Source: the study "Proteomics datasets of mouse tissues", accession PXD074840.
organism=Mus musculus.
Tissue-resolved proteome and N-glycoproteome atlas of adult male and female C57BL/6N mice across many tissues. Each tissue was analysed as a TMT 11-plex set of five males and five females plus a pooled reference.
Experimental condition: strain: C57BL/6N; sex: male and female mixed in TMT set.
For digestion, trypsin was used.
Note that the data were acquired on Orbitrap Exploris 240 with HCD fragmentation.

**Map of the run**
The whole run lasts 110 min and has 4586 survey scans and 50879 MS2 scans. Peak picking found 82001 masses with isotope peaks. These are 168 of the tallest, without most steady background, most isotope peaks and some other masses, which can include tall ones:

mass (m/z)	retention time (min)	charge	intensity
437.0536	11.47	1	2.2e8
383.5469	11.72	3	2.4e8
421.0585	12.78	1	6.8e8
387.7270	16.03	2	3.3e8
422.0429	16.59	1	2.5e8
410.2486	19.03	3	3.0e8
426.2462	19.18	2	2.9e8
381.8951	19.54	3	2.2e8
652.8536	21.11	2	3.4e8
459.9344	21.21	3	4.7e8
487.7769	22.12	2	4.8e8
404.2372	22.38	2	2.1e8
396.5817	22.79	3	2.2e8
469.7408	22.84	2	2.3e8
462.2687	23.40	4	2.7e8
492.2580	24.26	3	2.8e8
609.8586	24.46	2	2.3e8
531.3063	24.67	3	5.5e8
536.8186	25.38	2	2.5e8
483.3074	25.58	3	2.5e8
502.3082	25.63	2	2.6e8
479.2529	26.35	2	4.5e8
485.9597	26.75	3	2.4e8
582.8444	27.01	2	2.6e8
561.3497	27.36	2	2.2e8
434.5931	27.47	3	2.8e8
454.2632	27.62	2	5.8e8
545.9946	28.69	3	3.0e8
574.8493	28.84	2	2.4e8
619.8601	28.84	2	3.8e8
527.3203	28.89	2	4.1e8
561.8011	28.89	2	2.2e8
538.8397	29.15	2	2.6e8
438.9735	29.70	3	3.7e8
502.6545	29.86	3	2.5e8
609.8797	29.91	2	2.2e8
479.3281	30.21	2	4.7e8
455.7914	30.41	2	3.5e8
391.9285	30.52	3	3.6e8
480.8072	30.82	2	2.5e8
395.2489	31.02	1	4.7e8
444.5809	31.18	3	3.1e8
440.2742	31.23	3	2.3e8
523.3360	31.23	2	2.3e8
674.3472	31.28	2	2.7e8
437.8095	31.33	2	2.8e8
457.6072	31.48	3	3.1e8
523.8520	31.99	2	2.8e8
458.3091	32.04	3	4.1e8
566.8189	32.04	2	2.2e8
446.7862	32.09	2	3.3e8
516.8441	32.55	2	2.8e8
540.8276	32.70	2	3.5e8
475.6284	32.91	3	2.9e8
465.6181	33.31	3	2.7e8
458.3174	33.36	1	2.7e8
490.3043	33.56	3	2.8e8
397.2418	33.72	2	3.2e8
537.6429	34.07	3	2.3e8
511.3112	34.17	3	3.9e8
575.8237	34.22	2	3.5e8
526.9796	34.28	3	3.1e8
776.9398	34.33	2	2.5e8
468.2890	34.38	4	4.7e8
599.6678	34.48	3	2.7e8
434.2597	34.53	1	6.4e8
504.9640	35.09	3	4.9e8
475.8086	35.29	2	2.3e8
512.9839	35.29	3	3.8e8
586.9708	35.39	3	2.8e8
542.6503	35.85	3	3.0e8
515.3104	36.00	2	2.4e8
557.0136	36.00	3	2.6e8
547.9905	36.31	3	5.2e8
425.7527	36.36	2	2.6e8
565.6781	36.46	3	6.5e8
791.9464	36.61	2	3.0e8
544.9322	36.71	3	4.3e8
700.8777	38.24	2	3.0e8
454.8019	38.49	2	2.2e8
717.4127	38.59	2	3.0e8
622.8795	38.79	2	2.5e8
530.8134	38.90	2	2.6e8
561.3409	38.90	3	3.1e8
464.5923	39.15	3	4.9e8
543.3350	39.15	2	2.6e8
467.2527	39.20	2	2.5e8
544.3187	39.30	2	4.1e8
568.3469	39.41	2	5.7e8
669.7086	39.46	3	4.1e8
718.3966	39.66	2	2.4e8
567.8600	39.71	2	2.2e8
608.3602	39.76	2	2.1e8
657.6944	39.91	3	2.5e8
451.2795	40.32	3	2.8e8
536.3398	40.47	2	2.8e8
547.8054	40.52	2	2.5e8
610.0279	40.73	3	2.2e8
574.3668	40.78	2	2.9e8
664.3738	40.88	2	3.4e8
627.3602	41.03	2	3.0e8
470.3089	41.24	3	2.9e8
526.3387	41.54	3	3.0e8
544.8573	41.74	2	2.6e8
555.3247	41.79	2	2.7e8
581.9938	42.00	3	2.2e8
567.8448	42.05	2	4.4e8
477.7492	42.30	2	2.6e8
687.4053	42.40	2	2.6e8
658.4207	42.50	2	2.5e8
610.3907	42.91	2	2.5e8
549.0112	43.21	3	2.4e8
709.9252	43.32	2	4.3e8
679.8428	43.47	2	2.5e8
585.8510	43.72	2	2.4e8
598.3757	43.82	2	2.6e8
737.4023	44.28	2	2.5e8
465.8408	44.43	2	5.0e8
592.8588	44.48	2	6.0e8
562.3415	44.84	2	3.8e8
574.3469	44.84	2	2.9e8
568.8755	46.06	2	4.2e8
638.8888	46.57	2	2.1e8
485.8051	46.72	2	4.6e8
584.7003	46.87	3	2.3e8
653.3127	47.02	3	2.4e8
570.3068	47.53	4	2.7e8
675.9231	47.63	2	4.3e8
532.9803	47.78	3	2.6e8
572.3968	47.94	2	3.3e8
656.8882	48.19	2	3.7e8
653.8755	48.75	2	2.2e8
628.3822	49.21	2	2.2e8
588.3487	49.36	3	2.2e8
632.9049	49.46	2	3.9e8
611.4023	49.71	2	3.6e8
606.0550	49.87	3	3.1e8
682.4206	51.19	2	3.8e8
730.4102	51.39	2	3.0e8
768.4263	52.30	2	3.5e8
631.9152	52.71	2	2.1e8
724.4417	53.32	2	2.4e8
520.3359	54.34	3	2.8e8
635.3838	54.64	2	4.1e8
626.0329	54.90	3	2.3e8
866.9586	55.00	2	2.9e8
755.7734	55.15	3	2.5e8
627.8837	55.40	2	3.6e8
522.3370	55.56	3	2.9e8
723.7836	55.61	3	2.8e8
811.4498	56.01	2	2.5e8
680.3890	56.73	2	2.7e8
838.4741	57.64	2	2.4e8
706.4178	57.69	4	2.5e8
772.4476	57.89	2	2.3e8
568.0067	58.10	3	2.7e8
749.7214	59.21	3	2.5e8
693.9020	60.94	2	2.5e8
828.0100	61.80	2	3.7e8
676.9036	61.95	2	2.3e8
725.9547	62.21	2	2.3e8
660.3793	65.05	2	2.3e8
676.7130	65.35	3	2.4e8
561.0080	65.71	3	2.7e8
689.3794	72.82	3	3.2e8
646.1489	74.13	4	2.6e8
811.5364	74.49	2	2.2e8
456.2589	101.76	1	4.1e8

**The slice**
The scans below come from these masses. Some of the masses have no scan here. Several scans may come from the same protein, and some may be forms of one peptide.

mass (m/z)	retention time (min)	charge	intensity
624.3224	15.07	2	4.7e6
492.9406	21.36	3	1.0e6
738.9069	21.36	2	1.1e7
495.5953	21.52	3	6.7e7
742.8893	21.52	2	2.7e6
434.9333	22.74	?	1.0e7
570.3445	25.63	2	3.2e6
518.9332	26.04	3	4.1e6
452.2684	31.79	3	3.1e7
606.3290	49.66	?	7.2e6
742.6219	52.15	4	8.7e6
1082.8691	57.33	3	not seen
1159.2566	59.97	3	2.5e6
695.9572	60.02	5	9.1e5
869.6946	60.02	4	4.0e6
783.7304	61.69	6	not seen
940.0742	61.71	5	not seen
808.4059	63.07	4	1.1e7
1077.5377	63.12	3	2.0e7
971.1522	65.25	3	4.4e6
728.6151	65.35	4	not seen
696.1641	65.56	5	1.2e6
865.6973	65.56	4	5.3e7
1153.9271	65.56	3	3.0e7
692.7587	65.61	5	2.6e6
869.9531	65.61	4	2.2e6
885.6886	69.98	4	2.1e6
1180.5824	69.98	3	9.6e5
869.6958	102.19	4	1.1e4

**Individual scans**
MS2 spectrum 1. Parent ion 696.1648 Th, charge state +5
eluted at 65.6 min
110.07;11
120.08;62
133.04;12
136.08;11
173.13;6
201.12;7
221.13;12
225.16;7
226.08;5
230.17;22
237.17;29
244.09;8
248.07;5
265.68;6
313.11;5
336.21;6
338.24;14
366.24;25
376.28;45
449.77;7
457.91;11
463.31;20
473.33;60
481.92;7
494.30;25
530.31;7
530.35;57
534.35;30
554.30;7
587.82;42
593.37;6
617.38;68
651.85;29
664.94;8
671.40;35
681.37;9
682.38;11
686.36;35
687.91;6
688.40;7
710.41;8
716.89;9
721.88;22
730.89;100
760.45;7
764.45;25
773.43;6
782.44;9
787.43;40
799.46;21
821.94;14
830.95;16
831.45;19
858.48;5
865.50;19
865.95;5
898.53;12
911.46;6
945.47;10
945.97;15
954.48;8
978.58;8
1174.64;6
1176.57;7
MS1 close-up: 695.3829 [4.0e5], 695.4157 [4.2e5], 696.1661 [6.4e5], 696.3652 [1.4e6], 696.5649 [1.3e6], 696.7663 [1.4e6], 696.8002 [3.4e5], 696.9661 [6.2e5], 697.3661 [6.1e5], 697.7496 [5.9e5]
Peptide call: (tmt)-YRLPSNVDQSALSC(cam)SLSADGM(ox)LTFSGPK(tmt) selected as M+1, probability 90%
Assignments:
m/z 376.28: y1
m/z 473.33: y2
m/z 237.17: y2(2+)
m/z 530.35: y3
m/z 265.68: y3(2+)
m/z 617.38: y4
m/z 764.45: y5
m/z 865.50: y6
m/z 978.58: y7
m/z 530.31: b7(2+)
m/z 1174.64: b8
m/z 587.82: b8(2+)
m/z 651.85: b9(2+)
m/z 730.89: b11(2+)
m/z 787.43: b12(2+)
m/z 830.95: b13(2+)
m/z 954.48: b15(2+)
m/z 686.36: b10-H2O(2+)
m/z 721.88: b11-H2O(2+)
m/z 821.94: b13-H2O(2+)
m/z 945.47: b15-H2O(2+)
m/z 945.97: b15-NH3(2+)
m/z 173.13: internal LS-CO
m/z 201.12: internal LS
m/z 244.09: internal DQ
m/z 248.07: internal SC(cam)
m/z 120.08: imm. F
m/z 133.04: imm. C(cam)
m/z 136.08: imm. Y
m/z 230.17: intact tag
m/z 831.45: b13(2+) M+1

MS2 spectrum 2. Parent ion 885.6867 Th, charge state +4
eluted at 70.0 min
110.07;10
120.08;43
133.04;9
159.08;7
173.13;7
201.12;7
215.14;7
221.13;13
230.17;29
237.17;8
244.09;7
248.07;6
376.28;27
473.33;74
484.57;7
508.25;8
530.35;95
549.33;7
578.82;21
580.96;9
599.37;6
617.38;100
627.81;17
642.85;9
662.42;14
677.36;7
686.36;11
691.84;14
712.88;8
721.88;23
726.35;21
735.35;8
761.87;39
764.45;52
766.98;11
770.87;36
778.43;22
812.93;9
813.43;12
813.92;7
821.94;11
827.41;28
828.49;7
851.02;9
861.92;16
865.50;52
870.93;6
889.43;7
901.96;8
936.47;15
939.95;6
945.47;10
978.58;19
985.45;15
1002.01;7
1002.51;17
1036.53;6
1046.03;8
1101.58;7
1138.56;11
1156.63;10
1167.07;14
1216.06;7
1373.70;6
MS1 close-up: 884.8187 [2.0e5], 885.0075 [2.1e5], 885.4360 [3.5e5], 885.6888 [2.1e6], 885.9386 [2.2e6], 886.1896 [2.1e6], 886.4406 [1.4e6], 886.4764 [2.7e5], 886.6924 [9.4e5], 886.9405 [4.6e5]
Peptide call: (tmt)-YRLPS(ph)NVDQSALSC(cam)SLSADGMLTFSGPK(tmt), probability 90%
Assignments:
m/z 376.28: y1
m/z 473.33: y2
m/z 237.17: y2(2+)
m/z 530.35: y3
m/z 617.38: y4
m/z 764.45: y5
m/z 865.50: y6
m/z 978.58: y7
m/z 549.33: b2
m/z 662.42: b3
m/z 627.81: b8(2+)
m/z 691.84: b9(2+)
m/z 735.35: b10(2+)
m/z 770.87: b11(2+)
m/z 827.41: b12(2+)
m/z 870.93: b13(2+)
m/z 1216.06: b20(2+)
m/z 599.37: y4-H2O
m/z 828.49: b5-H3PO4
m/z 1156.63: b8-H3PO4
m/z 578.82: b8-H3PO4(2+)
m/z 642.85: b9-H3PO4(2+)
m/z 686.36: b10-H3PO4(2+)
m/z 726.35: b10-H2O(2+)
m/z 721.88: b11-H3PO4(2+)
m/z 761.87: b11-H2O(2+)
m/z 778.43: b12-H3PO4(2+)
m/z 821.94: b13-H3PO4(2+)
m/z 861.92: b13-H2O(2+)
m/z 901.96: b14-H3PO4(2+)
m/z 945.47: b15-H3PO4(2+)
m/z 985.45: b15-H2O(2+)
m/z 1002.01: b16-H3PO4(2+)
m/z 1138.56: b19-H3PO4(2+)
m/z 1167.07: b20-H3PO4(2+)
m/z 159.08: internal SA
m/z 173.13: internal LS-CO
m/z 201.12: internal LS
m/z 215.14: internal LT
m/z 244.09: internal DQ
m/z 248.07: internal SC(cam)
m/z 120.08: imm. F
m/z 133.04: imm. C(cam)
m/z 230.17: intact tag
m/z 1002.51: b16-H3PO4(2+) M+1

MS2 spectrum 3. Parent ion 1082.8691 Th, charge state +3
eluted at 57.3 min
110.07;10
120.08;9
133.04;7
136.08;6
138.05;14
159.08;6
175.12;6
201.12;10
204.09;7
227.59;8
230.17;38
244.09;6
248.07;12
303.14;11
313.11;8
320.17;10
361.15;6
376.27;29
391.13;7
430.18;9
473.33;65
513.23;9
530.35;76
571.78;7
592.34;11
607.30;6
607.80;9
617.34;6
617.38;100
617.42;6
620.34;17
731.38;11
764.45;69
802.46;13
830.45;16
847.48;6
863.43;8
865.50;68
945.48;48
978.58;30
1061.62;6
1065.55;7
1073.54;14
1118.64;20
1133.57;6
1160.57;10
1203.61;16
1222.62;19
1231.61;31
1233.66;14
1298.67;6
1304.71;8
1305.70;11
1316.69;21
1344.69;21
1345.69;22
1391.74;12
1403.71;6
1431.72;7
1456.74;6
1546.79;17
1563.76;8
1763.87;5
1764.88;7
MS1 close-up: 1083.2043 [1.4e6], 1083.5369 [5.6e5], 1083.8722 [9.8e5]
Against scan 2, the neutral mass is about 293.13 Da lighter. Shared peaks include that scan's y1, y2, y3, y4, y5, y6 and y7.
Peptide call: YRLPSNVDQSALSC(cam)SLSADGM(ox)LTFSGPK(tmt), probability 99%
Assignments:
m/z 376.27: y1
m/z 473.33: y2
m/z 530.35: y3
m/z 617.38: y4
m/z 764.45: y5
m/z 865.50: y6
m/z 978.58: y7
m/z 320.17: b2
m/z 617.34: b5
m/z 731.38: b6
m/z 830.45: b7
m/z 945.48: b8
m/z 1073.54: b9
m/z 1160.57: b10
m/z 1231.61: b11
m/z 1344.69: b12
m/z 1431.72: b13
m/z 847.48: y6-H2O
m/z 1061.62: y8-CH4SO
m/z 1118.64: y9-CH4SO
m/z 1233.66: y10-CH4SO
m/z 1304.71: y11-CH4SO
m/z 1391.74: y12-CH4SO
m/z 303.14: b2-NH3
m/z 571.78: b10-H2O(2+)
m/z 607.30: b11-H2O(2+)
m/z 802.46: a7
m/z 1203.61: a11
m/z 1316.69: a12
m/z 159.08: internal SA
m/z 201.12: internal LS
m/z 244.09: internal DQ
m/z 248.07: internal SC(cam)
m/z 361.15: internal LSC(cam)
m/z 391.13: internal ADGM(ox)
m/z 513.23: internal PSNVD
m/z 120.08: imm. F
m/z 133.04: imm. C(cam)
m/z 136.08: imm. Y
m/z 230.17: intact tag
m/z 607.80: b11-H2O(2+) M+1
m/z 1305.70: y11-CH4SO M+1
m/z 1345.69: b12 M+1

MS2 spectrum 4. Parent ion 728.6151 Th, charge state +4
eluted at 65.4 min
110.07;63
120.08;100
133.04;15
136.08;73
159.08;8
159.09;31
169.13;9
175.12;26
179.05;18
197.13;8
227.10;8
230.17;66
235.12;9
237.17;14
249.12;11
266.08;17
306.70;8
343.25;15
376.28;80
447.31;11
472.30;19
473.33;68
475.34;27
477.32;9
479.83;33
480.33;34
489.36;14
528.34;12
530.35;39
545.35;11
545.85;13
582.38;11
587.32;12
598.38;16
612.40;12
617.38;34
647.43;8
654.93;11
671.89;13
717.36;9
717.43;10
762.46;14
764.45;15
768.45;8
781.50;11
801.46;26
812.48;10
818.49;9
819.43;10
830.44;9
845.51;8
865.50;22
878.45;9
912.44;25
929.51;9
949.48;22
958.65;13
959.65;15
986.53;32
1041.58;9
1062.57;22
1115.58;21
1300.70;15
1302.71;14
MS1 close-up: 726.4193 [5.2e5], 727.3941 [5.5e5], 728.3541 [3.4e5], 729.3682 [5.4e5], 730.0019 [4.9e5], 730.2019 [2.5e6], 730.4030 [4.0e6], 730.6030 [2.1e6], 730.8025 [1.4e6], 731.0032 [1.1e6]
Against scan 3, the neutral mass is about 335.15 Da lighter. The peaks in common include scan 3's y1, y2, y3, y4, y5 and y6.
Peptide call: LPSNVDQSALSC(cam)SLSADGMLTFSGPK(tmt), probability 90%
Assignments:
m/z 376.28: y1
m/z 473.33: y2
m/z 237.17: y2(2+)
m/z 530.35: y3
m/z 617.38: y4
m/z 764.45: y5
m/z 865.50: y6
m/z 912.44: b9
m/z 120.08: imm. F
m/z 133.04: imm. C(cam)
m/z 230.17: intact tag

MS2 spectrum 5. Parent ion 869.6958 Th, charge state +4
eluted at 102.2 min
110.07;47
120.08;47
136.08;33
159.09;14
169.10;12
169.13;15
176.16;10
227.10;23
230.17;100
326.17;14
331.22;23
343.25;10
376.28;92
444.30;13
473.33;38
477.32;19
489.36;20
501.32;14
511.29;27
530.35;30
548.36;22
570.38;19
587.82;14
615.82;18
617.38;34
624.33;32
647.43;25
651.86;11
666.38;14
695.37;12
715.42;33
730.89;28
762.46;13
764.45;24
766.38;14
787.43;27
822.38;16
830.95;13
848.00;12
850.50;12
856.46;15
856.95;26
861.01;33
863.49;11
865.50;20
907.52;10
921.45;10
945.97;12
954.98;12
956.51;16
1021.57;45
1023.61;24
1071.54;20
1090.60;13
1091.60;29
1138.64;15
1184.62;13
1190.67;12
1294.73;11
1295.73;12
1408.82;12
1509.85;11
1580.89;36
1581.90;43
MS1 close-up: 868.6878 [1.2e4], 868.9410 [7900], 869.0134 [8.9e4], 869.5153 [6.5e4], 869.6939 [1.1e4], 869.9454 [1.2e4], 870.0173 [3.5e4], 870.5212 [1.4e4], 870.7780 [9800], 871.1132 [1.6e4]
Against scan 3, the neutral mass is about 229.17 Da heavier. Recurring here: scan 3's y1, y2, y3, y4, y5 and y6.
Peptide call: (tmt)-YRLPSNVDQSALSC(cam)SLSADGM(ox)LTFSGPK(tmt), probability 90%
Assignments:
m/z 376.28: y1
m/z 473.33: y2
m/z 530.35: y3
m/z 617.38: y4
m/z 764.45: y5
m/z 865.50: y6
m/z 587.82: b8(2+)
m/z 651.86: b9(2+)
m/z 695.37: b10(2+)
m/z 730.89: b11(2+)
m/z 787.43: b12(2+)
m/z 830.95: b13(2+)
m/z 945.97: b15-NH3(2+)
m/z 120.08: imm. F
m/z 136.08: imm. Y
m/z 230.17: intact tag

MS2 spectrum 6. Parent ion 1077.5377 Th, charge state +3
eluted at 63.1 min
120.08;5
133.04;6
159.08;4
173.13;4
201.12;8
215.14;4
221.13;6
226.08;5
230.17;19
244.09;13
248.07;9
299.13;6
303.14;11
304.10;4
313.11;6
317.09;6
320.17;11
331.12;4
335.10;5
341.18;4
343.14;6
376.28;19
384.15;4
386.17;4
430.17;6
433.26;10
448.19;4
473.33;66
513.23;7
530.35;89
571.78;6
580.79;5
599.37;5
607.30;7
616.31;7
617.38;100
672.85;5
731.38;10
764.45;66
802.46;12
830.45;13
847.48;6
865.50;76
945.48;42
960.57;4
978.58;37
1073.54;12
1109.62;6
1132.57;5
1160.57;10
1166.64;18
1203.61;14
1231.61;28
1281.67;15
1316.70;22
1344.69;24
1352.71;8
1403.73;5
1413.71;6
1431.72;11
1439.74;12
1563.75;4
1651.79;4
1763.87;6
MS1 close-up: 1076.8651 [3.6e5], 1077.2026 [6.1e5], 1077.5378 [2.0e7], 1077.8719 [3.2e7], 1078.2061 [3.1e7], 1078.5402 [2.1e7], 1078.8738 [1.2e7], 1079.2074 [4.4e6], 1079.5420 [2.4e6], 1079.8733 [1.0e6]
Against scan 3, this peptide measures about 15.99 Da lighter. Recurring here: scan 3's b13, y1, y2, y3, y4, y5, y6 and y7.
Peptide call: YRLPSNVDQSALSC(cam)SLSADGMLTFSGPK(tmt), probability 99%
Assignments:
m/z 376.28: y1
m/z 473.33: y2
m/z 530.35: y3
m/z 617.38: y4
m/z 764.45: y5
m/z 865.50: y6
m/z 978.58: y7
m/z 1109.62: y8
m/z 1166.64: y9
m/z 1281.67: y10
m/z 1352.71: y11
m/z 1439.74: y12
m/z 320.17: b2
m/z 433.26: b3
m/z 731.38: b6
m/z 830.45: b7
m/z 945.48: b8
m/z 1073.54: b9
m/z 1160.57: b10
m/z 580.79: b10(2+)
m/z 1231.61: b11
m/z 616.31: b11(2+)
m/z 1344.69: b12
m/z 672.85: b12(2+)
m/z 1431.72: b13
m/z 599.37: y4-H2O
m/z 847.48: y6-H2O
m/z 960.57: y7-H2O
m/z 303.14: b2-NH3
m/z 571.78: b10-H2O(2+)
m/z 607.30: b11-H2O(2+)
m/z 1413.71: b13-H2O
m/z 802.46: a7
m/z 1132.57: a10
m/z 1203.61: a11
m/z 1316.70: a12
m/z 1403.73: a13
m/z 159.08: internal SA
m/z 173.13: internal LS-CO
m/z 201.12: internal LS
m/z 215.14: internal LT
m/z 244.09: internal DQ
m/z 248.07: internal SC(cam)
m/z 299.13: internal PSN
m/z 304.10: internal DGM
m/z 313.11: internal DQS-H2O
m/z 317.09: internal SC(cam)S-H2O
m/z 331.12: internal DQS
m/z 335.10: internal SC(cam)S
m/z 448.19: internal LSC(cam)S
m/z 513.23: internal PSNVD
m/z 120.08: imm. F
m/z 133.04: imm. C(cam)
m/z 230.17: intact tag

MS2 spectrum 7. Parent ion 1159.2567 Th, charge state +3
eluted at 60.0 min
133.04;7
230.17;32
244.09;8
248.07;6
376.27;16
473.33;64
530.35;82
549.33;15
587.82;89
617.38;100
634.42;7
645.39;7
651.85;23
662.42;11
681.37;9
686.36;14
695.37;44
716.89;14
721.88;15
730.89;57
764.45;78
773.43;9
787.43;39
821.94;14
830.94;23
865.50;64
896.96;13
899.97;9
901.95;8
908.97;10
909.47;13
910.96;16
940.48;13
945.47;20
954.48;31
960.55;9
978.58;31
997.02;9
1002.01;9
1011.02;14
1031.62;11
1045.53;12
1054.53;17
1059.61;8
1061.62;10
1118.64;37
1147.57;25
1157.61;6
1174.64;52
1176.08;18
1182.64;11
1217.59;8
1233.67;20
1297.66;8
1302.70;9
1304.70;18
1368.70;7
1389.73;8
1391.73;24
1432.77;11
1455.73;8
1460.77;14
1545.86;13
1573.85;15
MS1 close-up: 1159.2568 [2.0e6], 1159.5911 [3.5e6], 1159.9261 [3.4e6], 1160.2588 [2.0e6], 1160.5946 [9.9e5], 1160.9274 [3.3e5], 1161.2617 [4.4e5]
Same neutral mass as scan 5, in a different charge state, but 42 min earlier. Recurring here: scan 5's b12(2+), b13(2+), y1, y2, y3, y4, y5 and y6.
Peptide call: (tmt)-YRLPSNVDQSALSC(cam)SLSADGM(ox)LTFSGPK(tmt), probability 99%
Assignments:
m/z 376.27: y1
m/z 473.33: y2
m/z 530.35: y3
m/z 617.38: y4
m/z 764.45: y5
m/z 865.50: y6
m/z 978.58: y7
m/z 1182.64: y9
m/z 1297.66: y10
m/z 1368.70: y11
m/z 1455.73: y12
m/z 549.33: b2
m/z 662.42: b3
m/z 960.55: b6
m/z 1059.61: b7
m/z 1174.64: b8
m/z 587.82: b8(2+)
m/z 1302.70: b9
m/z 651.85: b9(2+)
m/z 1389.73: b10
m/z 695.37: b10(2+)
m/z 1460.77: b11
m/z 730.89: b11(2+)
m/z 1573.85: b12
m/z 787.43: b12(2+)
m/z 830.94: b13(2+)
m/z 910.96: b14(2+)
m/z 954.48: b15(2+)
m/z 1011.02: b16(2+)
m/z 1054.53: b17(2+)
m/z 1147.57: b19(2+)
m/z 1176.08: b20(2+)
m/z 1061.62: y8-CH4SO
m/z 1118.64: y9-CH4SO
m/z 1233.67: y10-CH4SO
m/z 1304.70: y11-CH4SO
m/z 1391.73: y12-CH4SO
m/z 645.39: b3-NH3
m/z 1157.61: b8-NH3
m/z 686.36: b10-H2O(2+)
m/z 721.88: b11-H2O(2+)
m/z 821.94: b13-H2O(2+)
m/z 901.95: b14-H2O(2+)
m/z 945.47: b15-H2O(2+)
m/z 1002.01: b16-H2O(2+)
m/z 1045.53: b17-H2O(2+)
m/z 634.42: a3
m/z 1031.62: a7
m/z 1432.77: a11
m/z 1545.86: a12
m/z 244.09: internal DQ
m/z 248.07: internal SC(cam)
m/z 133.04: imm. C(cam)
m/z 230.17: intact tag

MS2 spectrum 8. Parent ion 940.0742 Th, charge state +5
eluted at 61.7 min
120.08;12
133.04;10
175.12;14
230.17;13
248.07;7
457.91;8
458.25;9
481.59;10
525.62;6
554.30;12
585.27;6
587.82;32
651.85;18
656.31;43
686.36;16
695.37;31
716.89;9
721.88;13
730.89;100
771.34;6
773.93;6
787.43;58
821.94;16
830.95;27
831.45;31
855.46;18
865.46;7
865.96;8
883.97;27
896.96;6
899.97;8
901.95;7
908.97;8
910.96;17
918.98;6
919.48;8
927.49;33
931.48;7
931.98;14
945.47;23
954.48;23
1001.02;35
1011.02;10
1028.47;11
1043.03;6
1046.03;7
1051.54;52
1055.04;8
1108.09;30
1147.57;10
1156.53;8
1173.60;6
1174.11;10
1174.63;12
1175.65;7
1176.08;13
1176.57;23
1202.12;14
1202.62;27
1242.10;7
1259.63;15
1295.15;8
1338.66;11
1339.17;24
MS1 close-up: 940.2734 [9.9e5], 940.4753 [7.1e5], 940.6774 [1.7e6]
Relative to scan 5, the neutral mass is about 1220.58 Da heavier. Shared peaks include scan 5's b8(2+), b9(2+), b10(2+), b11(2+), b12(2+) and b13(2+).
Peptide call: (tmt)-YRLPSNVDQSALSC(cam)SLSADGMLTFSGPK(tmt)VQSGLDAGHSER, probability 99%
Assignments:
m/z 175.12: y1
m/z 585.27: y5
m/z 656.31: y6
m/z 771.34: y7
m/z 1028.47: y10
m/z 1156.53: y11
m/z 855.46: y14(2+)
m/z 883.97: y15(2+)
m/z 927.49: y16(2+)
m/z 1001.02: y17(2+)
m/z 1051.54: y18(2+)
m/z 1108.09: y19(2+)
m/z 1173.60: y20(2+)
m/z 1202.12: y21(2+)
m/z 1259.63: y22(2+)
m/z 1295.15: y23(2+)
m/z 1338.66: y24(2+)
m/z 587.82: b8(2+)
m/z 651.85: b9(2+)
m/z 695.37: b10(2+)
m/z 730.89: b11(2+)
m/z 787.43: b12(2+)
m/z 830.95: b13(2+)
m/z 910.96: b14(2+)
m/z 954.48: b15(2+)
m/z 1011.02: b16(2+)
m/z 1147.57: b19(2+)
m/z 1176.08: b20(2+)
m/z 918.98: y16-NH3(2+)
m/z 1043.03: y18-NH3(2+)
m/z 686.36: b10-H2O(2+)
m/z 721.88: b11-H2O(2+)
m/z 821.94: b13-H2O(2+)
m/z 901.95: b14-H2O(2+)
m/z 945.47: b15-H2O(2+)
m/z 1046.03: b17-NH3(2+)
m/z 248.07: internal SC(cam)
m/z 120.08: imm. F
m/z 133.04: imm. C(cam)
m/z 230.17: intact tag
m/z 831.45: b13(2+) M+1
m/z 919.48: y16-NH3(2+) M+1
m/z 1174.11: y20(2+) M+1
m/z 1176.57: b20(2+) M+1
m/z 1202.62: y21(2+) M+1
m/z 1339.17: y24(2+) M+1

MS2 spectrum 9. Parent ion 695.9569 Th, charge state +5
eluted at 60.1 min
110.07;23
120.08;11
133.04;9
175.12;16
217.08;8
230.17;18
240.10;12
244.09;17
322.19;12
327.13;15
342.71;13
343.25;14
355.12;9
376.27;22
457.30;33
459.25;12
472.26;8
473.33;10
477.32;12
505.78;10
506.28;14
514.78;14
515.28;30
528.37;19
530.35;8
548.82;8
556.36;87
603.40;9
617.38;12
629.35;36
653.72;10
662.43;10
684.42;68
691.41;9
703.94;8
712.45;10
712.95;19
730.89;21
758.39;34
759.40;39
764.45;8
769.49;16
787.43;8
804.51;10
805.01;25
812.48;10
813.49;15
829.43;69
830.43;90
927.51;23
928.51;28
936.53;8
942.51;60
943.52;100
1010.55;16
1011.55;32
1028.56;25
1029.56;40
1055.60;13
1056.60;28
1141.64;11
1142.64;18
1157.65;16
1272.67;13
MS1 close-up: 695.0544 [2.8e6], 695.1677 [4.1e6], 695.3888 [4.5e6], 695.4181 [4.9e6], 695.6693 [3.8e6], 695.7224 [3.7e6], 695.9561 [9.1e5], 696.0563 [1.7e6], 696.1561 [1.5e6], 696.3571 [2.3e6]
The same neutral mass as scan 7, at another charge and at about the same time. The peaks in common include scan 7's b11(2+), b12(2+), y1, y2, y3, y4 and y5.
Peptide call: (tmt)-YRLPSNVDQSALSC(cam)SLSADGM(ox)LTFSGPK(tmt), probability 90%
Assignments:
m/z 376.27: y1
m/z 473.33: y2
m/z 530.35: y3
m/z 617.38: y4
m/z 764.45: y5
m/z 730.89: b11(2+)
m/z 787.43: b12(2+)
m/z 943.52: b6-NH3
m/z 472.26: b6-NH3(2+)
m/z 120.08: imm. F
m/z 133.04: imm. C(cam)
m/z 230.17: intact tag
Probable second peptide in the scan: (tmt)-IGGVQQDTILAEGLHFR, 3+, precursor 695.05. Ions: y1 175.12, y2 322.19, b3 457.30, y3 459.25, b4 556.36, y5 629.35, b5 684.42, y6 758.39, b6 812.48, y7 829.43, b7 927.51, y8 942.51, b8 1028.56, y9 1055.60, b9 1141.64

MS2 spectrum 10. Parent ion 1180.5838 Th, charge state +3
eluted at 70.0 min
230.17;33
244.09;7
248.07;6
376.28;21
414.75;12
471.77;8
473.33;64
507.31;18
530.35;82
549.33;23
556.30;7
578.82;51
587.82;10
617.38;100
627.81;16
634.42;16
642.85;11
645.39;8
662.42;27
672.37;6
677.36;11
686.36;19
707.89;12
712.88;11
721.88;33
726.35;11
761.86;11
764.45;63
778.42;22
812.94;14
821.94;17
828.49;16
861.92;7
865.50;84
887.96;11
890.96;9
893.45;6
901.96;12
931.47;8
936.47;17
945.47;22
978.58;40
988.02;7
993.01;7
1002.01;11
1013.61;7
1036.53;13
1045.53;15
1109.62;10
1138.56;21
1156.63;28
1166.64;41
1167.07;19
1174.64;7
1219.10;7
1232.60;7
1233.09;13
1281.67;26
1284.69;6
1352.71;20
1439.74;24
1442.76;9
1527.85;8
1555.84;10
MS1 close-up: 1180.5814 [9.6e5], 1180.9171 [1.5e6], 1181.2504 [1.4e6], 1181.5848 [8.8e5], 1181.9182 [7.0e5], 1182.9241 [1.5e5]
The same neutral mass as scan 2, at another charge and at about the same time. The peaks in common include scan 2's b8(2+), y1, y2, y3, y4, y5, y6 and y7.
Peptide call: (tmt)-YRLPS(ph)NVDQSALSC(cam)SLSADGMLTFSGPK(tmt), probability 98%
Assignments:
m/z 376.28: y1
m/z 473.33: y2
m/z 530.35: y3
m/z 617.38: y4
m/z 764.45: y5
m/z 865.50: y6
m/z 978.58: y7
m/z 1109.62: y8
m/z 1166.64: y9
m/z 1281.67: y10
m/z 1352.71: y11
m/z 1439.74: y12
m/z 549.33: b2
m/z 662.42: b3
m/z 627.81: b8(2+)
m/z 645.39: b3-NH3
m/z 828.49: b5-H3PO4
m/z 414.75: b5-H3PO4(2+)
m/z 471.77: b6-H3PO4(2+)
m/z 1156.63: b8-H3PO4
m/z 578.82: b8-H3PO4(2+)
m/z 1284.69: b9-H3PO4
m/z 642.85: b9-H3PO4(2+)
m/z 686.36: b10-H3PO4(2+)
m/z 726.35: b10-H2O(2+)
m/z 1442.76: b11-H3PO4
m/z 721.88: b11-H3PO4(2+)
m/z 761.86: b11-H2O(2+)
m/z 1555.84: b12-H3PO4
m/z 778.42: b12-H3PO4(2+)
m/z 821.94: b13-H3PO4(2+)
m/z 861.92: b13-H2O(2+)
m/z 901.96: b14-H3PO4(2+)
m/z 945.47: b15-H3PO4(2+)
m/z 1002.01: b16-H3PO4(2+)
m/z 1045.53: b17-H3PO4(2+)
m/z 1138.56: b19-H3PO4(2+)
m/z 1167.07: b20-H3PO4(2+)
m/z 1232.60: b21-H3PO4(2+)
m/z 634.42: a3
m/z 244.09: internal DQ
m/z 248.07: internal SC(cam)
m/z 230.17: intact tag
m/z 1233.09: b21-H3PO4(2+) M+1

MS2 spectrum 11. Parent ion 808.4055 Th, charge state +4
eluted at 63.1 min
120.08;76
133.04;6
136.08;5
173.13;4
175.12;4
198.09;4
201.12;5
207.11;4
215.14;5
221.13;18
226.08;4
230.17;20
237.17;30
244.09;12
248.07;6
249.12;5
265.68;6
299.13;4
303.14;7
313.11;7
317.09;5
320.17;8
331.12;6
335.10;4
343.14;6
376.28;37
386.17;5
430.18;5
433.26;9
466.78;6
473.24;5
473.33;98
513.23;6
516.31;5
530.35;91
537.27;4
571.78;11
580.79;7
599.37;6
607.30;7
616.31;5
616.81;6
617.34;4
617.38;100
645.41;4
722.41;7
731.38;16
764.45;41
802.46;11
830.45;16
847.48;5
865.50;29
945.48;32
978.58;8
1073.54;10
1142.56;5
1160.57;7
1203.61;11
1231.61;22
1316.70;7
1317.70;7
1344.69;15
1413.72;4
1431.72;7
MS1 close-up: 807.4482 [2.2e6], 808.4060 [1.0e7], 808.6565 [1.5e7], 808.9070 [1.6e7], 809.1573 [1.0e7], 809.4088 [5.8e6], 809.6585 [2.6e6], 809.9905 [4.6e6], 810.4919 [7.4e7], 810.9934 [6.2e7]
The same neutral mass as scan 6, in a different charge state and at about the same time. The peaks in common include that scan's b13, y1, y2, y3, y4, y5, y6 and y7.
Peptide call: YRLPSNVDQSALSC(cam)SLSADGMLTFSGPK(tmt), probability 99%
Assignments:
m/z 376.28: y1
m/z 473.33: y2
m/z 237.17: y2(2+)
m/z 530.35: y3
m/z 265.68: y3(2+)
m/z 617.38: y4
m/z 764.45: y5
m/z 865.50: y6
m/z 978.58: y7
m/z 320.17: b2
m/z 433.26: b3
m/z 617.34: b5
m/z 731.38: b6
m/z 830.45: b7
m/z 945.48: b8
m/z 473.24: b8(2+)
m/z 1073.54: b9
m/z 537.27: b9(2+)
m/z 1160.57: b10
m/z 580.79: b10(2+)
m/z 1231.61: b11
m/z 616.31: b11(2+)
m/z 1344.69: b12
m/z 1431.72: b13
m/z 599.37: y4-H2O
m/z 847.48: y6-H2O
m/z 303.14: b2-NH3
m/z 1142.56: b10-H2O
m/z 571.78: b10-H2O(2+)
m/z 607.30: b11-H2O(2+)
m/z 1413.72: b13-H2O
m/z 802.46: a7
m/z 1203.61: a11
m/z 1316.70: a12
m/z 173.13: internal LS-CO
m/z 201.12: internal LS
m/z 215.14: internal LT
m/z 221.13: internal TF-CO
m/z 244.09: internal DQ
m/z 248.07: internal SC(cam)
m/z 249.12: internal TF
m/z 299.13: internal PSN
m/z 313.11: internal DQS-H2O
m/z 317.09: internal SC(cam)S-H2O
m/z 331.12: internal DQS
m/z 335.10: internal SC(cam)S
m/z 513.23: internal PSNVD
m/z 120.08: imm. F
m/z 133.04: imm. C(cam)
m/z 136.08: imm. Y
m/z 230.17: intact tag
m/z 616.81: b11(2+) M+1
m/z 1317.70: a12 M+1

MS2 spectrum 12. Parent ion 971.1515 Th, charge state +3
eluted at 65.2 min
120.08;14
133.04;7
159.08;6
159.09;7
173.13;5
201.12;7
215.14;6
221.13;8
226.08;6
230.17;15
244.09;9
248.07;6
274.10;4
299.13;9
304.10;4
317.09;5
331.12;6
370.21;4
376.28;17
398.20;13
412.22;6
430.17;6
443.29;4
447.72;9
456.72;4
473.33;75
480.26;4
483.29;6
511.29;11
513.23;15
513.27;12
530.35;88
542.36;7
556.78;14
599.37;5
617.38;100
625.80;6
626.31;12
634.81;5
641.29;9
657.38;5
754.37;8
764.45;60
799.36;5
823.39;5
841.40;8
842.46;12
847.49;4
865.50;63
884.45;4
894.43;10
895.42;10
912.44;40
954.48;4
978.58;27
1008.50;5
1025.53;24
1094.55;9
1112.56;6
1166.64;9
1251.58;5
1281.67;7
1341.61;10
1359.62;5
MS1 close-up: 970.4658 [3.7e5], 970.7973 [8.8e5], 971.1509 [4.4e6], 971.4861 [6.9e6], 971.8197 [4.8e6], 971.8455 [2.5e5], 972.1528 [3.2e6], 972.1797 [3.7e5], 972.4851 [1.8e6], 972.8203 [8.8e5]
The same neutral mass as scan 4, at another charge and at about the same time. Shared peaks include scan 4's b9, y1, y2, y3, y4, y5 and y6.
Peptide call: LPSNVDQSALSC(cam)SLSADGMLTFSGPK(tmt), probability 98%
Assignments:
m/z 376.28: y1
m/z 473.33: y2
m/z 530.35: y3
m/z 617.38: y4
m/z 764.45: y5
m/z 865.50: y6
m/z 978.58: y7
m/z 1166.64: y9
m/z 1281.67: y10
m/z 412.22: b4
m/z 511.29: b5
m/z 626.31: b6
m/z 754.37: b7
m/z 841.40: b8
m/z 912.44: b9
m/z 1025.53: b10
m/z 1112.56: b11
m/z 1359.62: b13
m/z 599.37: y4-H2O
m/z 847.49: y6-H2O
m/z 823.39: b8-H2O
m/z 894.43: b9-H2O
m/z 895.42: b9-NH3
m/z 1008.50: b10-NH3
m/z 1094.55: b11-H2O
m/z 1341.61: b13-H2O
m/z 483.29: a5
m/z 884.45: a9
m/z 159.08: internal SA
m/z 173.13: internal LS-CO
m/z 201.12: internal LS
m/z 215.14: internal LT
m/z 244.09: internal DQ
m/z 248.07: internal SC(cam)
m/z 274.10: internal SAD
m/z 299.13: internal PSN
m/z 304.10: internal DGM
m/z 331.12: internal DQS
m/z 398.20: internal PSNV
m/z 513.23: internal PSNVD
m/z 641.29: internal PSNVDQ
m/z 120.08: imm. F
m/z 133.04: imm. C(cam)
m/z 230.17: intact tag

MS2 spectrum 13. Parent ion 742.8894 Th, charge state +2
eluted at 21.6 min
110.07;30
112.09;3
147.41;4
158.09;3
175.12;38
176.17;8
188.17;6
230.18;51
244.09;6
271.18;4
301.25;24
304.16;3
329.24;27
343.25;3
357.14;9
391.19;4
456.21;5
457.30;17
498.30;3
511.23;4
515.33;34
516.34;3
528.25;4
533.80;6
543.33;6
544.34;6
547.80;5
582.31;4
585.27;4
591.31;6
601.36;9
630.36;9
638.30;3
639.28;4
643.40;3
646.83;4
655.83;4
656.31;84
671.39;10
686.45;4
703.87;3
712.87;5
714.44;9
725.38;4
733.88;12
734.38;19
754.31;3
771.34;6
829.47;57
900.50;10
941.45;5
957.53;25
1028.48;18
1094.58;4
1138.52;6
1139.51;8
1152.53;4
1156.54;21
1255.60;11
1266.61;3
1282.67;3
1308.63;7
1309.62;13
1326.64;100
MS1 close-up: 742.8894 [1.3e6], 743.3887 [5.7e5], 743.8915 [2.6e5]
Compared with scan 8, this peptide measures about 3211.57 Da lighter. The peaks in common include that scan's y1, y5, y6, y7, y10 and y11.
Peptide call: (tmt)-VQSGLDAGHSER, probability 99%
Assignments:
m/z 175.12: y1
m/z 304.16: y2
m/z 391.19: y3
m/z 528.25: y4
m/z 585.27: y5
m/z 656.31: y6
m/z 771.34: y7
m/z 941.45: y9
m/z 1028.48: y10
m/z 1156.54: y11
m/z 329.24: b1
m/z 457.30: b2
m/z 544.34: b3
m/z 601.36: b4
m/z 714.44: b5
m/z 829.47: b6
m/z 900.50: b7
m/z 957.53: b8
m/z 1094.58: b9
m/z 547.80: b9(2+)
m/z 591.31: b10(2+)
m/z 655.83: b11(2+)
m/z 158.09: y1-NH3
m/z 511.23: y4-NH3
m/z 638.30: y6-H2O
m/z 639.28: y6-NH3
m/z 754.31: y7-NH3
m/z 1138.52: y11-H2O
m/z 1139.51: y11-NH3
m/z 582.31: b10-H2O(2+)
m/z 646.83: b11-H2O(2+)
m/z 516.34: a3
m/z 686.45: a5
m/z 733.88: precursor-H2O(2+)
m/z 734.38: precursor-NH3(2+)
m/z 244.09: internal DAG
m/z 110.07: imm. H
m/z 112.09: imm. R-NH3

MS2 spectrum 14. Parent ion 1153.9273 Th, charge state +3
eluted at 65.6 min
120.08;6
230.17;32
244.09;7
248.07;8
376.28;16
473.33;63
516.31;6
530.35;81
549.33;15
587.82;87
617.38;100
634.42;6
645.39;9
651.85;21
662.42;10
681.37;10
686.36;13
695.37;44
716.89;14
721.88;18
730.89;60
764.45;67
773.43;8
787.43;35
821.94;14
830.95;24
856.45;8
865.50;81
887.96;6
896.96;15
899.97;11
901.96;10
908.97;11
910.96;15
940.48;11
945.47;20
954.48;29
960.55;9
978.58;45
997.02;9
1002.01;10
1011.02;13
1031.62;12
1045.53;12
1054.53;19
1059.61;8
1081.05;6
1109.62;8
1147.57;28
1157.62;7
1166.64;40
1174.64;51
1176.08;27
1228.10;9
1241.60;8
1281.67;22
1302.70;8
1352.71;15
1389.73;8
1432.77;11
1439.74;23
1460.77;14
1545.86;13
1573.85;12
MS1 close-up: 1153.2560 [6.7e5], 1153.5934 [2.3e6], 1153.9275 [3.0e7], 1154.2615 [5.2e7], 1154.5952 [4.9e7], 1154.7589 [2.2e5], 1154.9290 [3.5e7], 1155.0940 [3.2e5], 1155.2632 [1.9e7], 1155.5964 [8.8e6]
Compared with scan 11, the neutral mass is about 229.17 Da heavier. The peaks in common include that scan's y1, y2, y3, y4, y5, y6 and y7. Moved by the same mass: scan 11's b2 to 549.33, b3 to 662.42, b6 to 960.55, b7 to 1059.61, b8 to 1174.64.
Peptide call: (tmt)-YRLPSNVDQSALSC(cam)SLSADGMLTFSGPK(tmt), probability 99%
Assignments:
m/z 376.28: y1
m/z 473.33: y2
m/z 530.35: y3
m/z 617.38: y4
m/z 764.45: y5
m/z 865.50: y6
m/z 978.58: y7
m/z 1109.62: y8
m/z 1166.64: y9
m/z 1281.67: y10
m/z 1352.71: y11
m/z 1439.74: y12
m/z 549.33: b2
m/z 662.42: b3
m/z 960.55: b6
m/z 1059.61: b7
m/z 1174.64: b8
m/z 587.82: b8(2+)
m/z 1302.70: b9
m/z 651.85: b9(2+)
m/z 1389.73: b10
m/z 695.37: b10(2+)
m/z 1460.77: b11
m/z 730.89: b11(2+)
m/z 1573.85: b12
m/z 787.43: b12(2+)
m/z 830.95: b13(2+)
m/z 910.96: b14(2+)
m/z 954.48: b15(2+)
m/z 1011.02: b16(2+)
m/z 1054.53: b17(2+)
m/z 1147.57: b19(2+)
m/z 1176.08: b20(2+)
m/z 1241.60: b21(2+)
m/z 645.39: b3-NH3
m/z 1157.62: b8-NH3
m/z 686.36: b10-H2O(2+)
m/z 721.88: b11-H2O(2+)
m/z 821.94: b13-H2O(2+)
m/z 901.96: b14-H2O(2+)
m/z 945.47: b15-H2O(2+)
m/z 1002.01: b16-H2O(2+)
m/z 1045.53: b17-H2O(2+)
m/z 1081.05: b18-H2O(2+)
m/z 634.42: a3
m/z 1031.62: a7
m/z 1432.77: a11
m/z 1545.86: a12
m/z 244.09: internal DQ
m/z 248.07: internal SC(cam)
m/z 120.08: imm. F
m/z 230.17: intact tag

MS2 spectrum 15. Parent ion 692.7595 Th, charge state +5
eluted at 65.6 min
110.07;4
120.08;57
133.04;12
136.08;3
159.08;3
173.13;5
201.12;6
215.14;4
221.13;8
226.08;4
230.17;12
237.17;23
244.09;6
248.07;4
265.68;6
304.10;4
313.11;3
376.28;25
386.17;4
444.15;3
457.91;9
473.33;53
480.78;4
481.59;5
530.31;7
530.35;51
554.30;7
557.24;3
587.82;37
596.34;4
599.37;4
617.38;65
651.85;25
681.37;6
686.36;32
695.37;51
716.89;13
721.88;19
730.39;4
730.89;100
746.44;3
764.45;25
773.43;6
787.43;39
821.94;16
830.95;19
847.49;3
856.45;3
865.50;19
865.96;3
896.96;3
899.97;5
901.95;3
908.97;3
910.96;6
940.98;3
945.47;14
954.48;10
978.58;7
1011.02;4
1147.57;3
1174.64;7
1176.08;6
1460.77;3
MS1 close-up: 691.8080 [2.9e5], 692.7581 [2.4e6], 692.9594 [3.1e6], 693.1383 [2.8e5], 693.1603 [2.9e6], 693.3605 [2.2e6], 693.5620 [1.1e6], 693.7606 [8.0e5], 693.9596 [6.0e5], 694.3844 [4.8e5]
Same neutral mass as scan 14, at another charge and at about the same time. The peaks in common include that scan's b20(2+), y1, y2, y3, y4, y5, y6 and y7.
Peptide call: (tmt)-YRLPSNVDQSALSC(cam)SLSADGMLTFSGPK(tmt), probability 99%
Assignments:
m/z 376.28: y1
m/z 473.33: y2
m/z 237.17: y2(2+)
m/z 530.35: y3
m/z 265.68: y3(2+)
m/z 617.38: y4
m/z 764.45: y5
m/z 865.50: y6
m/z 978.58: y7
m/z 480.78: b6(2+)
m/z 530.31: b7(2+)
m/z 1174.64: b8
m/z 587.82: b8(2+)
m/z 651.85: b9(2+)
m/z 695.37: b10(2+)
m/z 1460.77: b11
m/z 730.89: b11(2+)
m/z 787.43: b12(2+)
m/z 830.95: b13(2+)
m/z 910.96: b14(2+)
m/z 954.48: b15(2+)
m/z 1011.02: b16(2+)
m/z 1147.57: b19(2+)
m/z 1176.08: b20(2+)
m/z 599.37: y4-H2O
m/z 746.44: y5-H2O
m/z 847.49: y6-H2O
m/z 686.36: b10-H2O(2+)
m/z 721.88: b11-H2O(2+)
m/z 821.94: b13-H2O(2+)
m/z 901.95: b14-H2O(2+)
m/z 945.47: b15-H2O(2+)
m/z 159.08: internal SA
m/z 173.13: internal LS-CO
m/z 201.12: internal LS
m/z 215.14: internal LT
m/z 244.09: internal DQ
m/z 248.07: internal SC(cam)
m/z 304.10: internal DGM
m/z 120.08: imm. F
m/z 133.04: imm. C(cam)
m/z 136.08: imm. Y
m/z 230.17: intact tag

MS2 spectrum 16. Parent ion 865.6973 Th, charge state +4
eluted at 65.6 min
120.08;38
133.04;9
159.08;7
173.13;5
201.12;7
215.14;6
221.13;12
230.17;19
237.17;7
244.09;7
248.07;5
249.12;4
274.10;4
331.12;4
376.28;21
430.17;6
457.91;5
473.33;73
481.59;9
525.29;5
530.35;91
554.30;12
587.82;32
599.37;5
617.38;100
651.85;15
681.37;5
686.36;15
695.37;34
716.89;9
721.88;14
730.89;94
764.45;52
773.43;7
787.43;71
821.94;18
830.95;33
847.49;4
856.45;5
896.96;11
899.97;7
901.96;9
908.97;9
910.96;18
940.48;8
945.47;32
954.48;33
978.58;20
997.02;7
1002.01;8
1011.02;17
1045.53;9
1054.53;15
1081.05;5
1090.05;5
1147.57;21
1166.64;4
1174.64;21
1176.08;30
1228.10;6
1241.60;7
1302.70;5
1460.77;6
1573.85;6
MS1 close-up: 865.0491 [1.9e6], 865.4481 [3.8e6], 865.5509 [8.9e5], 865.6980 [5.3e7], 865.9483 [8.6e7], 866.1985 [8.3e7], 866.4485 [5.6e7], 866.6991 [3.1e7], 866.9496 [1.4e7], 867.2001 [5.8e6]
Same neutral mass as scan 14, in a different charge state and at about the same time. Shared peaks include that scan's b21(2+), y1, y2, y3, y4, y5, y7 and y9.
Peptide call: (tmt)-YRLPSNVDQSALSC(cam)SLSADGMLTFSGPK(tmt), probability 99%
Assignments:
m/z 376.28: y1
m/z 473.33: y2
m/z 237.17: y2(2+)
m/z 530.35: y3
m/z 617.38: y4
m/z 764.45: y5
m/z 978.58: y7
m/z 1166.64: y9
m/z 1174.64: b8
m/z 587.82: b8(2+)
m/z 1302.70: b9
m/z 651.85: b9(2+)
m/z 695.37: b10(2+)
m/z 1460.77: b11
m/z 730.89: b11(2+)
m/z 1573.85: b12
m/z 787.43: b12(2+)
m/z 830.95: b13(2+)
m/z 910.96: b14(2+)
m/z 954.48: b15(2+)
m/z 1011.02: b16(2+)
m/z 1054.53: b17(2+)
m/z 1090.05: b18(2+)
m/z 1147.57: b19(2+)
m/z 1176.08: b20(2+)
m/z 1241.60: b21(2+)
m/z 599.37: y4-H2O
m/z 847.49: y6-H2O
m/z 686.36: b10-H2O(2+)
m/z 721.88: b11-H2O(2+)
m/z 821.94: b13-H2O(2+)
m/z 901.96: b14-H2O(2+)
m/z 945.47: b15-H2O(2+)
m/z 1002.01: b16-H2O(2+)
m/z 1045.53: b17-H2O(2+)
m/z 1081.05: b18-H2O(2+)
m/z 159.08: internal SA
m/z 173.13: internal LS-CO
m/z 201.12: internal LS
m/z 215.14: internal LT
m/z 221.13: internal TF-CO
m/z 244.09: internal DQ
m/z 248.07: internal SC(cam)
m/z 249.12: internal TF
m/z 274.10: internal SAD
m/z 331.12: internal DQS
m/z 120.08: imm. F
m/z 133.04: imm. C(cam)
m/z 230.17: intact tag

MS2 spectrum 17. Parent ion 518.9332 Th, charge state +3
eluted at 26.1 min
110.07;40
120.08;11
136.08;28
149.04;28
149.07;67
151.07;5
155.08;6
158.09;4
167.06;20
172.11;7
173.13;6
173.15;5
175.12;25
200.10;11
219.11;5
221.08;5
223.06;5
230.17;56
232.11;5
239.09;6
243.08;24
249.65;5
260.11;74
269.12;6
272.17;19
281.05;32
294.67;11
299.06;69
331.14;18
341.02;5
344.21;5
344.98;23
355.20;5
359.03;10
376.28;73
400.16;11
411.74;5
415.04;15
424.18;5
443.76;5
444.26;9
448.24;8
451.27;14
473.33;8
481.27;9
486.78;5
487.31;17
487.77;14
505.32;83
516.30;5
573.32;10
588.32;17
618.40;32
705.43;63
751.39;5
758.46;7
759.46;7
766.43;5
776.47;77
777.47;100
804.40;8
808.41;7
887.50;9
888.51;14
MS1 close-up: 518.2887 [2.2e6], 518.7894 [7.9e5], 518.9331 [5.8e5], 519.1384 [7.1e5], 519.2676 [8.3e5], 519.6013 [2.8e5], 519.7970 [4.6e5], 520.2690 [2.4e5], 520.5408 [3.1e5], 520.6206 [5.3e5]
Peptide call: (tmt)-AGTGGSSGYHYLR, probability 90%
Assignments:
m/z 175.12: y1
m/z 451.27: y3
m/z 588.32: y4
m/z 294.67: y4(2+)
m/z 751.39: y5
m/z 808.41: y6
m/z 516.30: b4
m/z 573.32: b5
m/z 804.40: b8
m/z 158.09: y1-NH3
m/z 110.07: imm. H
m/z 136.08: imm. Y
m/z 230.17: intact tag

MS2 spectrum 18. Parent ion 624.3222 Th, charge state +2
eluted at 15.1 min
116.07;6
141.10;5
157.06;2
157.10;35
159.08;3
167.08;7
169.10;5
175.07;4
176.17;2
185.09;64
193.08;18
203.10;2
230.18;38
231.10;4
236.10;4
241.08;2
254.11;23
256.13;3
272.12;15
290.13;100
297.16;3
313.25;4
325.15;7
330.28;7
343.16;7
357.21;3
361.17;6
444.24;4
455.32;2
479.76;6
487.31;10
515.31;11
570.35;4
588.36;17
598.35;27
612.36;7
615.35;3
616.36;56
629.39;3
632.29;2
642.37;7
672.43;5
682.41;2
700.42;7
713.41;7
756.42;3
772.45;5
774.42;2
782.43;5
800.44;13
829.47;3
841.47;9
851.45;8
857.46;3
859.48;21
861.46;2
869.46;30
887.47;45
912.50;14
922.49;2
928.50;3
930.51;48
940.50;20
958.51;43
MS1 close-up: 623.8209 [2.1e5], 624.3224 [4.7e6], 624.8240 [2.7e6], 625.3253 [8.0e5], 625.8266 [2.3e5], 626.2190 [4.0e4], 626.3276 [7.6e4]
Peptide call: EEK(tmt)PSSAPSS, probability 98%
Assignments:
m/z 193.08: y2
m/z 290.13: y3
m/z 361.17: y4
m/z 632.29: y7
m/z 616.36: b3
m/z 713.41: b4
m/z 800.44: b5
m/z 887.47: b6
m/z 444.24: b6(2+)
m/z 958.51: b7
m/z 479.76: b7(2+)
m/z 175.07: y2-H2O
m/z 272.12: y3-H2O
m/z 343.16: y4-H2O
m/z 241.08: b2-H2O
m/z 598.35: b3-H2O
m/z 782.43: b5-H2O
m/z 869.46: b6-H2O
m/z 940.50: b7-H2O
m/z 231.10: a2
m/z 588.36: a3
m/z 772.45: a5
m/z 859.48: a6
m/z 930.51: a7
m/z 141.10: internal AP-CO
m/z 157.10: internal PS-CO
m/z 159.08: internal SA
m/z 167.08: internal PS-H2O
m/z 169.10: internal AP
m/z 185.09: internal PS
m/z 256.13: internal SAP
m/z 455.32: internal K(tmt)P
m/z 487.31: internal EK(tmt)
m/z 629.39: internal K(tmt)PSS

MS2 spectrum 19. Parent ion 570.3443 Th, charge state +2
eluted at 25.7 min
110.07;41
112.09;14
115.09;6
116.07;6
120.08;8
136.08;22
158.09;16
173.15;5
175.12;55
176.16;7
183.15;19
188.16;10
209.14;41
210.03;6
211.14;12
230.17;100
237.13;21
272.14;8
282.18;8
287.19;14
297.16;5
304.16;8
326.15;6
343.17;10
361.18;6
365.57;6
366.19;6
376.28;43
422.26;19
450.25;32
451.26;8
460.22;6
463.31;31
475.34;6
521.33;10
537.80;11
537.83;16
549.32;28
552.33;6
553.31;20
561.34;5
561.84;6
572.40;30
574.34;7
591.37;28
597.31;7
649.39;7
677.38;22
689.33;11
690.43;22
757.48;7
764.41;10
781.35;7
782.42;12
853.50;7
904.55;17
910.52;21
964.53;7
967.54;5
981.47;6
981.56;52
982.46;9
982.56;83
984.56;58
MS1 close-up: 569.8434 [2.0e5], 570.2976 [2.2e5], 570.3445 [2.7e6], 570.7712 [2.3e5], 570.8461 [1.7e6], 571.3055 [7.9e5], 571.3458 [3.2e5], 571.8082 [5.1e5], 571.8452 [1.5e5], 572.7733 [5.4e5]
Peptide call: none found

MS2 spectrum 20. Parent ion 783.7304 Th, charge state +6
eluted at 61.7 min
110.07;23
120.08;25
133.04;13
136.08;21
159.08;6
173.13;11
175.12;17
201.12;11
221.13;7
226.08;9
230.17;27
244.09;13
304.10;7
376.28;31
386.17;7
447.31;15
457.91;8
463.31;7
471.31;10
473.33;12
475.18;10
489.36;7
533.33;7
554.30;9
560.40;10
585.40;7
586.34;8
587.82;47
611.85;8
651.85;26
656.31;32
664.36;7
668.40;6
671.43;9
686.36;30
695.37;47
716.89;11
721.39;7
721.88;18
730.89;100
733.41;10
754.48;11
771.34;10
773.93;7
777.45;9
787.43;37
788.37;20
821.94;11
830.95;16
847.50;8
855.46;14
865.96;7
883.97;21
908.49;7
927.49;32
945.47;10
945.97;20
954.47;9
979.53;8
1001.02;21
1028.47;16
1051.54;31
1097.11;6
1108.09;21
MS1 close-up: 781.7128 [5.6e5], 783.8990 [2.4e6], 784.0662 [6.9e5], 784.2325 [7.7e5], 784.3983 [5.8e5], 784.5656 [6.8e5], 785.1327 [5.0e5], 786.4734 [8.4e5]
Peptide call: (tmt)-YRLPSNVDQSALSC(cam)SLSADGMLTFSGPK(tmt)VQSGLDAGHSER selected as M+1, probability 90%
Assignments:
m/z 175.12: y1
m/z 656.31: y6
m/z 771.34: y7
m/z 1028.47: y10
m/z 855.46: y14(2+)
m/z 883.97: y15(2+)
m/z 927.49: y16(2+)
m/z 1001.02: y17(2+)
m/z 1051.54: y18(2+)
m/z 1108.09: y19(2+)
m/z 587.82: b8(2+)
m/z 651.85: b9(2+)
m/z 695.37: b10(2+)
m/z 730.89: b11(2+)
m/z 787.43: b12(2+)
m/z 830.95: b13(2+)
m/z 954.47: b15(2+)
m/z 686.36: b10-H2O(2+)
m/z 721.88: b11-H2O(2+)
m/z 821.94: b13-H2O(2+)
m/z 945.47: b15-H2O(2+)
m/z 159.08: internal SA
m/z 173.13: internal LS-CO
m/z 201.12: internal LS
m/z 244.09: internal DQ
m/z 304.10: internal DGM
m/z 110.07: imm. H
m/z 120.08: imm. F
m/z 133.04: imm. C(cam)
m/z 136.08: imm. Y
m/z 230.17: intact tag
m/z 945.97: b15-H2O(2+) M+1

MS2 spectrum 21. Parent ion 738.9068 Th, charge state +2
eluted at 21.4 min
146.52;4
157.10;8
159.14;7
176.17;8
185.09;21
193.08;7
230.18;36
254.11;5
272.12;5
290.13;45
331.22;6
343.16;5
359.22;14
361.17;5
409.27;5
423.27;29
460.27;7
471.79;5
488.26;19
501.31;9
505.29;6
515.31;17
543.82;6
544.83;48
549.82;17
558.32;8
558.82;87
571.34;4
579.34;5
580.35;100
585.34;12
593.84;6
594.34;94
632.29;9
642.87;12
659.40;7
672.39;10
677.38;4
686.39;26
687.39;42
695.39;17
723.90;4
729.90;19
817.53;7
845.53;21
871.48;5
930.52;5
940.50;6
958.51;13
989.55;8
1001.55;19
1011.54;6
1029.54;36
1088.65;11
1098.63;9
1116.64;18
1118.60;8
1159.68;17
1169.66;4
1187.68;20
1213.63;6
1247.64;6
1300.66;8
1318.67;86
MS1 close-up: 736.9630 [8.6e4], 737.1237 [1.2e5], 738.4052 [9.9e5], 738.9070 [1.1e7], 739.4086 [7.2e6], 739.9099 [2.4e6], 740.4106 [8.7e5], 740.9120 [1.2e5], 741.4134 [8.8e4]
Relative to scan 18, this peptide measures about 229.17 Da heavier. Recurring here: that scan's y2, y3, y4 and y7. Shifted by that mass, divided by the ion's charge: that scan's b3 to 845.53, b6 to 1116.64, b6(2+) to 558.82, b7 to 1187.68, b7(2+) to 594.34.
Peptide call: (tmt)-EEK(tmt)PSSAPSS, probability 90%
Assignments:
m/z 193.08: y2
m/z 290.13: y3
m/z 361.17: y4
m/z 632.29: y7
m/z 989.55: y8
m/z 1118.60: y9
m/z 359.22: b1
m/z 488.26: b2
m/z 845.53: b3
m/z 515.31: b5(2+)
m/z 1116.64: b6
m/z 558.82: b6(2+)
m/z 1187.68: b7
m/z 594.34: b7(2+)
m/z 642.87: b8(2+)
m/z 686.39: b9(2+)
m/z 272.12: y3-H2O
m/z 343.16: y4-H2O
m/z 1098.63: b6-H2O
m/z 549.82: b6-H2O(2+)
m/z 1169.66: b7-H2O
m/z 585.34: b7-H2O(2+)
m/z 677.38: b9-H2O(2+)
m/z 331.22: a1
m/z 460.27: a2
m/z 817.53: a3
m/z 1088.65: a6
m/z 1159.68: a7
m/z 729.90: precursor-H2O(2+)
m/z 157.10: internal PS-CO
m/z 185.09: internal PS

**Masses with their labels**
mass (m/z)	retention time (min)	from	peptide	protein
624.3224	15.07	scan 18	EEK(tmt)PSSAPSS	Cryaa
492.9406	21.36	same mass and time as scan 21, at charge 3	(tmt)-EEK(tmt)PSSAPSS	Cryaa
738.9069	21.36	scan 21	(tmt)-EEK(tmt)PSSAPSS	Cryaa
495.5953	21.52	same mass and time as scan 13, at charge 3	(tmt)-VQSGLDAGHSER	Cryaa
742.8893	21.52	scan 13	(tmt)-VQSGLDAGHSER	Cryaa
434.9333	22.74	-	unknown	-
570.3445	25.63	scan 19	unknown	-
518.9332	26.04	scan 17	(tmt)-AGTGGSSGYHYLR	Tdo2
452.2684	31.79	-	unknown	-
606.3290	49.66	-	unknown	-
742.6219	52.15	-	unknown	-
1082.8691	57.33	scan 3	YRLPSNVDQSALSC(cam)SLSADGM(ox)LTFSGPK(tmt)	Cryaa
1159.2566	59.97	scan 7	(tmt)-YRLPSNVDQSALSC(cam)SLSADGM(ox)LTFSGPK(tmt)	Cryaa
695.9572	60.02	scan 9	(tmt)-YRLPSNVDQSALSC(cam)SLSADGM(ox)LTFSGPK(tmt)	Cryaa
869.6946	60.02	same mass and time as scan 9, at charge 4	(tmt)-YRLPSNVDQSALSC(cam)SLSADGM(ox)LTFSGPK(tmt)	Cryaa
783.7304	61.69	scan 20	(tmt)-YRLPSNVDQSALSC(cam)SLSADGMLTFSGPK(tmt)VQSGLDAGHSER selected as M+1	Cryaa
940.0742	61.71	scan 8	(tmt)-YRLPSNVDQSALSC(cam)SLSADGMLTFSGPK(tmt)VQSGLDAGHSER	Cryaa
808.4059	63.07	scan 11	YRLPSNVDQSALSC(cam)SLSADGMLTFSGPK(tmt)	Cryaa
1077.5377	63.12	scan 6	YRLPSNVDQSALSC(cam)SLSADGMLTFSGPK(tmt)	Cryaa
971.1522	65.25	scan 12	LPSNVDQSALSC(cam)SLSADGMLTFSGPK(tmt)	Cryaa
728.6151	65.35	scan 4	LPSNVDQSALSC(cam)SLSADGMLTFSGPK(tmt)	Cryaa
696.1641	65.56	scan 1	(tmt)-YRLPSNVDQSALSC(cam)SLSADGM(ox)LTFSGPK(tmt) selected as M+1	Cryaa
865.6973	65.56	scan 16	(tmt)-YRLPSNVDQSALSC(cam)SLSADGMLTFSGPK(tmt)	Cryaa
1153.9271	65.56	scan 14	(tmt)-YRLPSNVDQSALSC(cam)SLSADGMLTFSGPK(tmt)	Cryaa
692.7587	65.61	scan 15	(tmt)-YRLPSNVDQSALSC(cam)SLSADGMLTFSGPK(tmt)	Cryaa
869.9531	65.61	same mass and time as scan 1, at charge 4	(tmt)-YRLPSNVDQSALSC(cam)SLSADGM(ox)LTFSGPK(tmt) selected as M+1	Cryaa
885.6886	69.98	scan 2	(tmt)-YRLPS(ph)NVDQSALSC(cam)SLSADGMLTFSGPK(tmt)	Cryaa
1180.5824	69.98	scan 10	(tmt)-YRLPS(ph)NVDQSALSC(cam)SLSADGMLTFSGPK(tmt)	Cryaa
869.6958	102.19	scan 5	(tmt)-YRLPSNVDQSALSC(cam)SLSADGM(ox)LTFSGPK(tmt)	Cryaa

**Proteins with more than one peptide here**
- Scans 1, 2, 3, 4, 5, 6, 7, 8, 9, 10, 11, 12, 13, 14, 15, 16, 18, 20 and 21: 5 peptides of Alpha-crystallin A chain (Cryaa, P24622). These scans cover residues 141-180 and 187-196 of its 196 residues.